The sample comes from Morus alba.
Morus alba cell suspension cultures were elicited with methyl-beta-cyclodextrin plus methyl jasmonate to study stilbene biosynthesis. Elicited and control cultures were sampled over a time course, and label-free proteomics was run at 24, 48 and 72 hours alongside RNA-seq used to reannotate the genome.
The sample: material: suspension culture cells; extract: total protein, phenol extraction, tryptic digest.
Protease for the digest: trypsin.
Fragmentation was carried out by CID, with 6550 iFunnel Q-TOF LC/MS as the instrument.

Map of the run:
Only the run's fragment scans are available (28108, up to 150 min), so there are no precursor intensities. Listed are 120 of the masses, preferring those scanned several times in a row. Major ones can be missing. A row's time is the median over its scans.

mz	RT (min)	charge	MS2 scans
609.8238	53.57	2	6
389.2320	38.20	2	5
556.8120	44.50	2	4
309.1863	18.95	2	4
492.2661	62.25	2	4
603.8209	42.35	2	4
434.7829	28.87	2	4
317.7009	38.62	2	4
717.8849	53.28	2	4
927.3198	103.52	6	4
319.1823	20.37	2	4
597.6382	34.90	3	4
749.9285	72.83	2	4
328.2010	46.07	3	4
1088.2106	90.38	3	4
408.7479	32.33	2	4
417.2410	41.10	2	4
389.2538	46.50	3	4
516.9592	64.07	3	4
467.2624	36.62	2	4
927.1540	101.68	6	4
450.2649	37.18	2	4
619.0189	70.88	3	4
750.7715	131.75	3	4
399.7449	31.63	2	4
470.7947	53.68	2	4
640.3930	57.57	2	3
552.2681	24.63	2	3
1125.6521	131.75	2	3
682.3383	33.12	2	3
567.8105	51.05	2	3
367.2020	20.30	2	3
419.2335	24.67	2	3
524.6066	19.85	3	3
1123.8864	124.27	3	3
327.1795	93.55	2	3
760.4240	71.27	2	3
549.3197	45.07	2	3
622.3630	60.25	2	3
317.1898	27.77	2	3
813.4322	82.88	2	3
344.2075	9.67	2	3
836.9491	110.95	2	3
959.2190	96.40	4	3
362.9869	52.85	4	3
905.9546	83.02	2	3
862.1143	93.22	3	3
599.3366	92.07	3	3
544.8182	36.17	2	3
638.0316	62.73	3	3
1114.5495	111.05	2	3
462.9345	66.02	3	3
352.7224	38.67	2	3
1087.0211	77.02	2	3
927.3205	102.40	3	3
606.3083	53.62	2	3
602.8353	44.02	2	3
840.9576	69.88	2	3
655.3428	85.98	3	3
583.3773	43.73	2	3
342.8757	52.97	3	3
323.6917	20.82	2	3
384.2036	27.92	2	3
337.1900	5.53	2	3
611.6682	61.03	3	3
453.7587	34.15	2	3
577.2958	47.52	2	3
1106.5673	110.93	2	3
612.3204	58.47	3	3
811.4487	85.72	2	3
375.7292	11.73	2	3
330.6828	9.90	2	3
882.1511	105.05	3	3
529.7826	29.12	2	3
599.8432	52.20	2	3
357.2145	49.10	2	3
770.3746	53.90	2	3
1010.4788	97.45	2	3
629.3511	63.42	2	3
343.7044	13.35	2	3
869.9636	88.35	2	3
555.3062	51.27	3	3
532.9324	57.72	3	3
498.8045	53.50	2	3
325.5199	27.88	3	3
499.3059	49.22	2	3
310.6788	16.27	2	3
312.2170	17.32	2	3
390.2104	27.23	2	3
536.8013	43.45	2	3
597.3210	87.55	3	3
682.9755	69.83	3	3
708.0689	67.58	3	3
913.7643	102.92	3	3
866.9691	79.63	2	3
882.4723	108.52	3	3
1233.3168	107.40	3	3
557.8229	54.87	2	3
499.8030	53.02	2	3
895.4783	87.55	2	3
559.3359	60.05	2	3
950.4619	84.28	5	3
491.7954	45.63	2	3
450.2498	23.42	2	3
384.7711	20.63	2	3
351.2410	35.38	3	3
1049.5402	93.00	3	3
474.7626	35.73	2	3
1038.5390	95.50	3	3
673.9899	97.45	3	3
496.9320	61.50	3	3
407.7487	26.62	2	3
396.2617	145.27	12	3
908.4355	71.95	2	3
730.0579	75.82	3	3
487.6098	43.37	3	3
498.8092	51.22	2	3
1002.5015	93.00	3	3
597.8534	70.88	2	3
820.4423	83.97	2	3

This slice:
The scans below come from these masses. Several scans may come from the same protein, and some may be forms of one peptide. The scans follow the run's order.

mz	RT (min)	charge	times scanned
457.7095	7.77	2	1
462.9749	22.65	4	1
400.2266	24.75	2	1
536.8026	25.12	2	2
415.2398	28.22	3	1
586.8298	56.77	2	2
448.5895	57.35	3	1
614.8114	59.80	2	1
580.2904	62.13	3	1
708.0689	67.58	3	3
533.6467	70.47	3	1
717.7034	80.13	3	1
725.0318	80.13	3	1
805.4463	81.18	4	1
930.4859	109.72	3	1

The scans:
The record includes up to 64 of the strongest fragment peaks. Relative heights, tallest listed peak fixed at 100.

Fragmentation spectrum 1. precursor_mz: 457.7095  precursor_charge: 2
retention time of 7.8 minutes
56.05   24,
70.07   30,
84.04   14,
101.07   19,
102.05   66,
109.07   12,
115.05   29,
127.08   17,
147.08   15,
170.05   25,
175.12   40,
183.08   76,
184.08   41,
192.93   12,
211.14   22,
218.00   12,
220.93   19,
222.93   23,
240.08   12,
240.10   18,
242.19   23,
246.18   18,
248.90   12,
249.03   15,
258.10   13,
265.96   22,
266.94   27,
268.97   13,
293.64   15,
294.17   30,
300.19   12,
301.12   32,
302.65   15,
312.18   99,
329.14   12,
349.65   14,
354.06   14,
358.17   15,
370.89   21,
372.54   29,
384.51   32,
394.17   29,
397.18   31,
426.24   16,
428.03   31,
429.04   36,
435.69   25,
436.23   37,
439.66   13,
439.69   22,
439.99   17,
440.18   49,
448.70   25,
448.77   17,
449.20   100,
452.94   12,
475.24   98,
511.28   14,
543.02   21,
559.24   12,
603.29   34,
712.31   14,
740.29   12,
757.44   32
Proposed sequence: (-17.03)-QAEQYHR
Confidence in the match: 98%
Not ruled out: n/a
Source protein: Proteasome subunit alpha type (L484_009634, W9R4F2, Morus notabilis)
Fragment annotation: 84.04 = a1 | 101.07 = Imm-Q | 102.05 = Imm-E | 175.12 = y1 | 183.08 = b2 | 293.64 = y4-NH3++ | 294.17 = y2-H2O | 312.18 = y2 | 358.17 = y5-NH3++ | 440.18 = b4 | 448.70 = precursor-H2O++ | 449.20 = precursor-NH3++ | 475.24 = y3 | 603.29 = y4 | 740.29 = b6

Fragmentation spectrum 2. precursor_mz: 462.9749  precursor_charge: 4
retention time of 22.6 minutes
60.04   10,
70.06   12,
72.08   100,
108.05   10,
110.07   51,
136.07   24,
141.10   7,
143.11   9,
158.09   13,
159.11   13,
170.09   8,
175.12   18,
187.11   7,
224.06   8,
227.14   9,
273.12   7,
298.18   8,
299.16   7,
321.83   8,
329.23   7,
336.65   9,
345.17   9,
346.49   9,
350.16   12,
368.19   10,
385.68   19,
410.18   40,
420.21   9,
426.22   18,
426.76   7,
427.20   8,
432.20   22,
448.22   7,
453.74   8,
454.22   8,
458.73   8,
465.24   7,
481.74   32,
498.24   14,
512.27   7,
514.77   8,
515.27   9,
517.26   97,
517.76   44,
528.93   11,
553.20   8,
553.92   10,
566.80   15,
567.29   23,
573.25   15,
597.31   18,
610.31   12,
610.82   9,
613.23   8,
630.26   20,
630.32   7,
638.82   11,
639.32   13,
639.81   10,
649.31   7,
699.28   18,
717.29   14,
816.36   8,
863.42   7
Proposed sequence: HQSGYGSVAVEHVAHDR
Confidence in the match: 99%
Not ruled out: n/a
Source protein: Uncharacterized protein (L484_013688, W9R1H4, Morus notabilis)
Fragment annotation: 60.04 = Imm-S | 72.08 = Imm-V | 110.07 = Imm-H | 136.07 = Imm-Y | 159.11 = internal SV-CO | 175.12 = y1 | 187.11 = internal SV | 273.12 = y2-NH3 | 299.16 = y5++ | 410.18 = b4 | 426.22 = y12+++ | 427.20 = y3 | 432.20 = y7++ | 481.74 = y8++ | 498.24 = y4 | 517.26 = y9++ | 566.80 = y10++ | 573.25 = b5 | 597.31 = y5 | 610.31 = y11++ | 613.23 = b6-NH3 | 630.26 = b6 | 630.32 = y12-NH3++ | 638.82 = y12++ | 639.32 = y12++ 13C | 699.28 = b7-H2O | 717.29 = b7 | 816.36 = b8 | 863.42 = y7

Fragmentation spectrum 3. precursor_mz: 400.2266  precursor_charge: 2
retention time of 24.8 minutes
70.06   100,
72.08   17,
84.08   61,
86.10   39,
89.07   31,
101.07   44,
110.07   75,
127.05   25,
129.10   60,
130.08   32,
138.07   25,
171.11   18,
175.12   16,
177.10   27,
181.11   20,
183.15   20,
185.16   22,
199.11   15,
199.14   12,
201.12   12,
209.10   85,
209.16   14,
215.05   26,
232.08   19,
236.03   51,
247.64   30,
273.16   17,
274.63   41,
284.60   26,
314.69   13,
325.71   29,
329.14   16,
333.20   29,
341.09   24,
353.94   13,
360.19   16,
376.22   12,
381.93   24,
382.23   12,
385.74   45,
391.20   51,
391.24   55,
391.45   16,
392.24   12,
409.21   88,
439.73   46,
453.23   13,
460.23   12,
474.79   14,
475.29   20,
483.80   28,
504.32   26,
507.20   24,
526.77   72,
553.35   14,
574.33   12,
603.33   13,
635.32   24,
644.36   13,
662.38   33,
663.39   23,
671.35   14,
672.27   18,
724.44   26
Proposed sequence: HASIPFK
Confidence in the match: 98%
Not ruled out: n/a
Source protein: Protein disulfide-isomerase (L484_007658, W9RV77, Morus notabilis)
Fragment annotation: 70.06 = Imm-P | 84.08 = Imm-K-NH3 | 86.10 = Imm-L/I | 110.07 = Imm-H | 129.10 = y1-H2O | 130.08 = y1-NH3 | 181.11 = a2 | 209.10 = b2 | 391.20 = b4-H2O | 409.21 = b4 | 635.32 = b6-H2O | 644.36 = y6-H2O | 662.38 = y6

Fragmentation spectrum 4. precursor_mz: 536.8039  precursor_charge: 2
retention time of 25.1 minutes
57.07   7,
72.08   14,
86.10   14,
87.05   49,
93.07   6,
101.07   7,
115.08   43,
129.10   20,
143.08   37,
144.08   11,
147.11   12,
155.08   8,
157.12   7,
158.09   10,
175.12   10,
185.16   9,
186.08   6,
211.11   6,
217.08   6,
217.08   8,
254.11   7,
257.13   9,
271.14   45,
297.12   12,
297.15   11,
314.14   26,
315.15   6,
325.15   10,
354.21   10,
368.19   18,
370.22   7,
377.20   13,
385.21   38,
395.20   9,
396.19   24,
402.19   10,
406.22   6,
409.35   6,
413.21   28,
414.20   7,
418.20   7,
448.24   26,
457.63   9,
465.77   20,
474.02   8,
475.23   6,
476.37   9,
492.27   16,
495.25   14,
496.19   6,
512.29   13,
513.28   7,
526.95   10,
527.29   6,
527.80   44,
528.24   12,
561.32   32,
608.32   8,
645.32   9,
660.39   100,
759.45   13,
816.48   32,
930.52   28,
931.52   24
Proposed sequence: AANGVVIATEK
Confidence in the match: 99%
Not ruled out: n/a
Source protein: Proteasome subunit alpha type (L484_009634, W9R4F2, Morus notabilis)
Fragment annotation: 72.08 = Imm-V | 86.10 = Imm-L/I | 87.05 = Imm-N | 115.08 = a2 | 143.08 = b2 | 144.08 = b2 13C | 257.13 = b3 | 297.12 = b4-NH3 | 314.14 = b4 | 377.20 = y3 | 395.20 = b5-H2O | 396.19 = b5-NH3 | 413.21 = b5 | 448.24 = y4 | 465.77 = y9++ | 492.27 = y10-H2O++ | 495.25 = b6-NH3 | 512.29 = b6 | 527.80 = precursor-H2O++ | 561.32 = y5 | 660.39 = y6 | 759.45 = y7 | 816.48 = y8 | 930.52 = y9

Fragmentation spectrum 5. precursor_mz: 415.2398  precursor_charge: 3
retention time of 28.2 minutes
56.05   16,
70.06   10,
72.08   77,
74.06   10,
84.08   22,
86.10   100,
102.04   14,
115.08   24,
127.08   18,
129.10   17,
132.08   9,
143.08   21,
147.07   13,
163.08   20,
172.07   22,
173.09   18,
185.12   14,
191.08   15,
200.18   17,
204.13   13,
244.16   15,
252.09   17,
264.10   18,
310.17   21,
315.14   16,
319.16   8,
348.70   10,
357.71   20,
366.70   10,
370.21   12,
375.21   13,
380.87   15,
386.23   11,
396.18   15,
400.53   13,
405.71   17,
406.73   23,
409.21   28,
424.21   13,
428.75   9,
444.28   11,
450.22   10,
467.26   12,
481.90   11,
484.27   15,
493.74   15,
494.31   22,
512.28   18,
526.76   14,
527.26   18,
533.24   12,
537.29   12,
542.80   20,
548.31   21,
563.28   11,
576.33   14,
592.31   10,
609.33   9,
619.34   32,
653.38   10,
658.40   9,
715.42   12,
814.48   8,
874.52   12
Proposed sequence: unidentified

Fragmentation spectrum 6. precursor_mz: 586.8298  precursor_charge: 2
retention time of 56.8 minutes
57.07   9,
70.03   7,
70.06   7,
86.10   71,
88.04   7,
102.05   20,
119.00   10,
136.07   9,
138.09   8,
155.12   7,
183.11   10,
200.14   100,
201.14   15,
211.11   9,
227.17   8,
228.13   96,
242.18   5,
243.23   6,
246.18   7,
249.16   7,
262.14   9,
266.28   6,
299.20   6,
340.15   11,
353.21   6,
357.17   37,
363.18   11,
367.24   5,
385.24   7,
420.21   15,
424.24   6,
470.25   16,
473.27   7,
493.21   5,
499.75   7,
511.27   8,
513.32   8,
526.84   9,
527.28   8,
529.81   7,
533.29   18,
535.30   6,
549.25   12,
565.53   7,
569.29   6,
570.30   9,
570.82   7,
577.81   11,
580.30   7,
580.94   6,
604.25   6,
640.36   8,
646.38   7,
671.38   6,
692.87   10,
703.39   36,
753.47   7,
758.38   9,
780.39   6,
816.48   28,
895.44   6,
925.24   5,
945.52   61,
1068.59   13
Proposed sequence: NIEIGIIGTDK
Confidence in the match: 99%
Not ruled out: n/a
Source protein: Proteasome subunit alpha type (L484_009634, W9R4F2, Morus notabilis)
Fragment annotation: 86.10 = Imm-L/I | 102.05 = Imm-E | 200.14 = a2 | 211.11 = b2-NH3 | 228.13 = b2 | 262.14 = y2 | 340.15 = b3-NH3 | 357.17 = b3 | 385.24 = internal IIGT | 420.21 = y4 | 470.25 = b4 | 473.27 = y9++ | 527.28 = b5 | 529.81 = y10++ | 533.29 = y5 | 640.36 = b6 | 646.38 = y6 | 703.39 = y7 | 816.48 = y8 | 945.52 = y9

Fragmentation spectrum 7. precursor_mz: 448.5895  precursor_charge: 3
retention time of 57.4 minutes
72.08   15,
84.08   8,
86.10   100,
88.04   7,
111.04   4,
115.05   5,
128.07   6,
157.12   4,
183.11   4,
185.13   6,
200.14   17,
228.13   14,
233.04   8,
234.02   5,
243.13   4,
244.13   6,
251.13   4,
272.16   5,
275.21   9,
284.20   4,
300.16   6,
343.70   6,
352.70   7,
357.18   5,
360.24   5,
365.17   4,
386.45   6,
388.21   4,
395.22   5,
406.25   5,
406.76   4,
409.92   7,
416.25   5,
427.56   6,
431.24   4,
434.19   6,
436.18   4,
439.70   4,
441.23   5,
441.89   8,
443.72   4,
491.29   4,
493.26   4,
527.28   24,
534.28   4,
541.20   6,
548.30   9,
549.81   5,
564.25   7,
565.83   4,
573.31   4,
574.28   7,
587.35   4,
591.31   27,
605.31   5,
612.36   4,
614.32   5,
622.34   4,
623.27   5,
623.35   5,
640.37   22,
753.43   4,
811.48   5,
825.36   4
Proposed sequence: unknown

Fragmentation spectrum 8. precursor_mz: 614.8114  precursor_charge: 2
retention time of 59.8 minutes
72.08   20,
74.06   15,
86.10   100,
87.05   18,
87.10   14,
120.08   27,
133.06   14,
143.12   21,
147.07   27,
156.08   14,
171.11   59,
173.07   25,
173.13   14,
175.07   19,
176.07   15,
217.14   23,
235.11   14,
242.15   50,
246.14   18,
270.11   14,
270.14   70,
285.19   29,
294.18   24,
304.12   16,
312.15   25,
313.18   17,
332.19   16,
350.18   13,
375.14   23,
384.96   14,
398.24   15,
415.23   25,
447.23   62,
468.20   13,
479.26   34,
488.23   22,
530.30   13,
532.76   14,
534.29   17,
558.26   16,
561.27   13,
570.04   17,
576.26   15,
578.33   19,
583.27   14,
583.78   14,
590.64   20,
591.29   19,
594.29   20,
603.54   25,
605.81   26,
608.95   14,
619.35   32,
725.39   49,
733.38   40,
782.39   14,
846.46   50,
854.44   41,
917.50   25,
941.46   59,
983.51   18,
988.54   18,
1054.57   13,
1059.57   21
Proposed sequence: SSISEFVFANK
Confidence in the match: 99%
Not ruled out: n/a
Source protein: Protein disulfide-isomerase (L484_007658, W9RV77, Morus notabilis)
Fragment annotation: 72.08 = Imm-V | 86.10 = Imm-L/I | 147.07 = a2 | 175.07 = b2 | 270.14 = b3-H2O | 332.19 = y3 | 479.26 = y4 | 578.33 = y5 | 605.81 = precursor-H2O++ | 725.39 = y6 | 854.44 = y7 | 941.46 = y8 | 1054.57 = y9
Probable second peptide in the scan: VAAAALNPIDFK (2+, m/z 615.35): 171.11 = b2 | 242.15 = b3 | 294.18 = y2 | 313.18 = b4 | 619.35 = y5 | 733.38 = y6 | 846.46 = y7 | 917.50 = y8 | 988.54 = y9 | 1059.57 = y10

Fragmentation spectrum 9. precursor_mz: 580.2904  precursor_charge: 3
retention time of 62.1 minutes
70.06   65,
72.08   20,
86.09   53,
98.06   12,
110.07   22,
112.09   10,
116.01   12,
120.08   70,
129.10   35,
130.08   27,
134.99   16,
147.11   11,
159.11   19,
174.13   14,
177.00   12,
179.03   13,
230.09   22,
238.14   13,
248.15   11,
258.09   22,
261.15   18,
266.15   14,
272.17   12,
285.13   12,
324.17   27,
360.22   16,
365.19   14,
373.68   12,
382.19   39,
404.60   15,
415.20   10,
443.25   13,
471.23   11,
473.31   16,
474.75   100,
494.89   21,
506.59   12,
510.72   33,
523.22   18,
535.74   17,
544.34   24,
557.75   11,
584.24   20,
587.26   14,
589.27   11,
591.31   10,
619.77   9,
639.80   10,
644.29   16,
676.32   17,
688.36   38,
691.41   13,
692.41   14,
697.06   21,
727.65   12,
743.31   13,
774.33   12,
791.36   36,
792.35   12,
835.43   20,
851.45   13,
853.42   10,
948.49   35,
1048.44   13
Proposed sequence: VKDEDGFPC(+57.02)FALVNK
Confidence in the match: 99%
Not ruled out: n/a
Source protein: Uncharacterized protein (L484_013688, W9R1H4, Morus notabilis)
Fragment annotation: 70.06 = Imm-P | 72.08 = Imm-V | 86.09 = Imm-L/I | 120.08 = Imm-F | 129.10 = y1-H2O | 147.11 = y1 | 230.09 = internal PC(+57.02)-CO | 258.09 = internal PC(+57.02) | 261.15 = y2 | 285.13 = b5-H2O++ | 360.22 = y3 | 473.31 = y4 | 474.75 = y8++ | 544.34 = y5 | 587.26 = b5 | 589.27 = internal PC(+57.02)FAL | 644.29 = b6 | 691.41 = y6 | 774.33 = b7-NH3 | 791.36 = b7 | 851.45 = y7 | 948.49 = y8 | 1048.44 = b9

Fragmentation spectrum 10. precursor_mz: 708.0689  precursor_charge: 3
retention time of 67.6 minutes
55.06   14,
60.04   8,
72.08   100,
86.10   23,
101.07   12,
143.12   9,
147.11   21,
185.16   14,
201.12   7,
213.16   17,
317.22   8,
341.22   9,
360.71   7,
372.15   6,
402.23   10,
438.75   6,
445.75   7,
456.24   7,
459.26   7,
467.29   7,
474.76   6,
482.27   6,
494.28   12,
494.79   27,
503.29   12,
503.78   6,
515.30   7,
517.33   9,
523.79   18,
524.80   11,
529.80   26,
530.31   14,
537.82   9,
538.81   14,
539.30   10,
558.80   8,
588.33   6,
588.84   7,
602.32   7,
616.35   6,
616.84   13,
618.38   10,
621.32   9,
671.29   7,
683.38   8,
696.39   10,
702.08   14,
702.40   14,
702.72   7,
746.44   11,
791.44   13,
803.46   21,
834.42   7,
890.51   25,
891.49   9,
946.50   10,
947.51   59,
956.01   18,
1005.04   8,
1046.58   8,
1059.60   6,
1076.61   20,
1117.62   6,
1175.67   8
Proposed sequence: LVQIEHALTAVGSGQTSLGIK
Confidence in the match: 99%
Not ruled out: n/a
Source protein: Proteasome subunit alpha type (L484_009634, W9R4F2, Morus notabilis)
Fragment annotation: 60.04 = Imm-S | 72.08 = Imm-V | 86.10 = Imm-L/I | 101.07 = Imm-Q | 147.11 = y1 | 185.16 = a2 | 213.16 = b2 | 317.22 = y3 | 341.22 = b3 | 360.71 = b6++ | 402.23 = y8++ | 445.75 = y9++ | 494.28 = b9-H2O++ | 503.29 = b9++ | 517.33 = y5 | 523.79 = y11++ | 529.80 = b10-H2O++ | 538.81 = b10++ | 588.33 = b11++ | 588.84 = b11++ 13C | 616.84 = b12++ | 618.38 = y6 | 702.40 = precursor-NH3+++ | 746.44 = y7 | 791.44 = b7 | 803.46 = y8 | 890.51 = y9 | 891.49 = y18++ | 946.50 = y19-H2O++ | 947.51 = y10 | 1005.04 = y20++ | 1046.58 = y11 | 1059.60 = b10-NH3 | 1076.61 = b10 | 1117.62 = y12 | 1175.67 = b11

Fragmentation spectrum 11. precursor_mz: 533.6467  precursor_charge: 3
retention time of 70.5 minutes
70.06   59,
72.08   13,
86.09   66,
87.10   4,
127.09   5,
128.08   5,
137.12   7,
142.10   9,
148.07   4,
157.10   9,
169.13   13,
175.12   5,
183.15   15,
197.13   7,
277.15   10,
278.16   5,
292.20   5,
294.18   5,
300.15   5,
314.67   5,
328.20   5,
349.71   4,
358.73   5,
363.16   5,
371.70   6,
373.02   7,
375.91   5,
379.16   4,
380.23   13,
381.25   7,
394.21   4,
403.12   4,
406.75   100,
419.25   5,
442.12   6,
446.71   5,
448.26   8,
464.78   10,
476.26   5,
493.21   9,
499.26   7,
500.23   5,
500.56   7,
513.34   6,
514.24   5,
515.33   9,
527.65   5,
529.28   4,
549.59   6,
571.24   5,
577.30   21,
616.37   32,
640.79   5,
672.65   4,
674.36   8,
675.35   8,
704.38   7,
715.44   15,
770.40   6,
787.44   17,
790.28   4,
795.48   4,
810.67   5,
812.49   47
Proposed sequence: LYK(+43.01)EPIPVTQLVR
Confidence in the match: 55%
Not ruled out: (+43.01)-LYKEPIPVTQLVR (30%)
Too few site-determining ions to place the modification firmly.
Source protein: Proteasome subunit alpha type (L484_009634, W9R4F2, Morus notabilis)
Fragment annotation (first sequence): 70.06 = Imm-P | 72.08 = Imm-V | 86.09 = Imm-L/I | 175.12 = y1 | 197.13 = internal PV | 277.15 = b2 | 349.71 = y6-NH3++ | 406.75 = y7++ | 448.26 = b3 | 515.33 = y4 | 527.65 = precursor-H2O+++ | 577.30 = b4 | 616.37 = y5 | 674.36 = b5 | 704.38 = b12-NH3++ | 715.44 = y6 | 770.40 = b6-NH3 | 787.44 = b6 | 795.48 = y7-NH3 | 812.49 = y7

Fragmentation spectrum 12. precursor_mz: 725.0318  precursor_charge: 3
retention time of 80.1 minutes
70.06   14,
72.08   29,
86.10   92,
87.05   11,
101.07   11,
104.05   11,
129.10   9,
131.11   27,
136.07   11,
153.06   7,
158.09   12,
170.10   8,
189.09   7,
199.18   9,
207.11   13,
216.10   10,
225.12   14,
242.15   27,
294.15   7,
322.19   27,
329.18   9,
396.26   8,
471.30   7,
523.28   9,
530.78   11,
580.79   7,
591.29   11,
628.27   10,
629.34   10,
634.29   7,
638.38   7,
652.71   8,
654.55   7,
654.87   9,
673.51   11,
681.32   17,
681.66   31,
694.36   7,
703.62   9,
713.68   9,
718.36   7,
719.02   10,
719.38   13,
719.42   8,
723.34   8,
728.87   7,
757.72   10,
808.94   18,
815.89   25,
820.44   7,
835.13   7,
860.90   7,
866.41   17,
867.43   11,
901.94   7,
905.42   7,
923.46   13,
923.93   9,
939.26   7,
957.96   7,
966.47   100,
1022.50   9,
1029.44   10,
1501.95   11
Proposed sequence: unknown

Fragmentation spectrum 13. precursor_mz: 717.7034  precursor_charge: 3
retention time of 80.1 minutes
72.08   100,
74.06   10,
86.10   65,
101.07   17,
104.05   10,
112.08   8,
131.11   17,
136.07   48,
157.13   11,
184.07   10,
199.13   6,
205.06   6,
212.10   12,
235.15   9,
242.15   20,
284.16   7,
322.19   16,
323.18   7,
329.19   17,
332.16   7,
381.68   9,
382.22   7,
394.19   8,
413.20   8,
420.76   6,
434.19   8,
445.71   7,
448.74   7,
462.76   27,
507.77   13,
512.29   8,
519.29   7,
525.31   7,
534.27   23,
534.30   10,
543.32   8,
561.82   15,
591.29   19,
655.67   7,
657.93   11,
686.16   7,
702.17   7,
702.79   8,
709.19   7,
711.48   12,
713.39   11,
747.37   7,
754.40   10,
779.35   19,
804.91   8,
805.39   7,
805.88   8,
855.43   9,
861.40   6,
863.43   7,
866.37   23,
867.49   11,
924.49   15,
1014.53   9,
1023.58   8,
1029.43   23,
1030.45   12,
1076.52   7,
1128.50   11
Proposed sequence: IQSLTPNIGVVYSGMGPDFR
Confidence in the match: 99%
Not ruled out: n/a
Source protein: Proteasome subunit alpha type (L484_009634, W9R4F2, Morus notabilis)
Fragment annotation: 72.08 = Imm-V | 86.10 = Imm-L/I | 101.07 = Imm-Q | 104.05 = Imm-M | 136.07 = Imm-Y | 242.15 = b2 | 322.19 = y2 | 329.19 = b3 | 525.31 = b5-H2O | 534.27 = y4 | 543.32 = b5 | 591.29 = y5 | 747.37 = y14-H2O++ | 754.40 = b7 | 779.35 = y7 | 804.91 = y15++ | 855.43 = y16++ | 866.37 = y8 | 867.49 = b8 | 1023.58 = b10 | 1029.43 = y9 | 1128.50 = y10

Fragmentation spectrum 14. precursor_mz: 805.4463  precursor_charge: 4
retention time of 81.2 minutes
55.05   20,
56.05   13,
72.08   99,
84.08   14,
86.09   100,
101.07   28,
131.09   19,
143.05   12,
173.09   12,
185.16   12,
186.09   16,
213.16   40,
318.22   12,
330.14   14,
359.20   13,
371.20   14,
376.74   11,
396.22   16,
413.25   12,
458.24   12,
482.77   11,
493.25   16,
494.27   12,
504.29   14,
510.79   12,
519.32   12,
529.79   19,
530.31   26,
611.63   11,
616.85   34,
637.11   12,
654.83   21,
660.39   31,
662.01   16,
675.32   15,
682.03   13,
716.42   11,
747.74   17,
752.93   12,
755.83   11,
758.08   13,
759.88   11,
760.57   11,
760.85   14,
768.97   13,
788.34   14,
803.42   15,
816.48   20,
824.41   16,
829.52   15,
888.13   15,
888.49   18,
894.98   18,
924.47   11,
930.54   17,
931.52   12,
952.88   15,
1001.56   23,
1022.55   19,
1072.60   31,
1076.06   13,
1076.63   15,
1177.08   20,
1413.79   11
Proposed sequence: LVQIEHALTAVGSGQTSLGIK(+43.01)AANGVVIATEK
Confidence in the match: 35%
Not ruled out: n/a
Source protein: Proteasome subunit alpha type (L484_009634, W9R4F2, Morus notabilis), if the peptide is right
Fragment annotation: 72.08 = Imm-V | 84.08 = Imm-K-NH3 | 86.09 = Imm-L/I | 173.09 = internal TA | 185.16 = a2 | 186.09 = internal GQ | 213.16 = b2 | 396.22 = b7++ | 413.25 = internal GIK(+43.01)A | 616.85 = b12++ | 660.39 = y6 | 682.03 = y21+++ | 816.48 = y8 | 894.98 = b18-NH3++ | 930.54 = y9 | 1001.56 = y10 | 1022.55 = y21++ | 1072.60 = y11 | 1076.63 = b10 | 1413.79 = y14

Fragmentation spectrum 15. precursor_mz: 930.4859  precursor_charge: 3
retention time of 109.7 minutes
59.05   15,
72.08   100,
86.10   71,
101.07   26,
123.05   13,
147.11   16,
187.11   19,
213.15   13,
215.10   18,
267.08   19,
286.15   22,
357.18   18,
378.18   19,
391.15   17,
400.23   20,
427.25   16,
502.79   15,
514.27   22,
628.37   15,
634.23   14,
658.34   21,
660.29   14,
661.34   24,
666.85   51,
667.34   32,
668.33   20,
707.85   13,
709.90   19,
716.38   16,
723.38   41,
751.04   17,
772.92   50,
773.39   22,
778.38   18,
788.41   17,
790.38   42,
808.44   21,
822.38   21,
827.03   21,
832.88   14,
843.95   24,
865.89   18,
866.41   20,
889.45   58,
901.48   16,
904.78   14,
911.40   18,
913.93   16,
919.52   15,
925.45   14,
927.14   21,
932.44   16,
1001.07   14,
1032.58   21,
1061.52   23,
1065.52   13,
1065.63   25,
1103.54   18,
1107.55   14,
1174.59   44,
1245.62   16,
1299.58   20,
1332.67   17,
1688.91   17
Proposed sequence: none found

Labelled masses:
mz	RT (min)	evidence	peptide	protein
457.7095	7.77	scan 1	(-17.03)-QAEQYHR	Proteasome subunit alpha type (W9R4F2)
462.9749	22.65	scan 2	HQSGYGSVAVEHVAHDR	Uncharacterized protein (W9R1H4)
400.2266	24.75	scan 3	HASIPFK	Protein disulfide-isomerase (W9RV77)
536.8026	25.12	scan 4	AANGVVIATEK	Proteasome subunit alpha type (W9R4F2)
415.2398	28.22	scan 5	unassigned	-
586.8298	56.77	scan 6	NIEIGIIGTDK	Proteasome subunit alpha type (W9R4F2)
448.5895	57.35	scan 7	unassigned	-
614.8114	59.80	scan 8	SSISEFVFANK	Protein disulfide-isomerase (W9RV77)
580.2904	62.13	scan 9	VKDEDGFPC(+57.02)FALVNK	Uncharacterized protein (W9R1H4)
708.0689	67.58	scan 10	LVQIEHALTAVGSGQTSLGIK	Proteasome subunit alpha type (W9R4F2)
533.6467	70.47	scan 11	LYK(+43.01)EPIPVTQLVR (site uncertain)	Proteasome subunit alpha type (W9R4F2)
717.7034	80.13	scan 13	IQSLTPNIGVVYSGMGPDFR	Proteasome subunit alpha type (W9R4F2)
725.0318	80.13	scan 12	unassigned	-
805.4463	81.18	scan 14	LVQIEHALTAVGSGQTSLGIK(+43.01)AANGVVIATEK (only a guess)	Proteasome subunit alpha type (W9R4F2), if the peptide is right
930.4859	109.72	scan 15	unassigned	-

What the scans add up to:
- Scans 1, 4, 6, 10, 11 and 13: 6 peptides of Proteasome subunit alpha type (L484_009634, W9R4F2, Morus notabilis). These scans cover residues 19-50, 65-84, 93-112 and 207-217 of its 238 residues. Scan 14 may belong here too.
- Scans 2 and 9: 2 peptides of Uncharacterized protein (L484_013688, W9R1H4, Morus notabilis). These scans cover residues 117-133 and 251-265 of its 362 residues.
- Scans 3 and 8: 2 peptides of Protein disulfide-isomerase (L484_007658, W9RV77, Morus notabilis). These scans cover residues 294-304 and 541-547 of its 583 residues.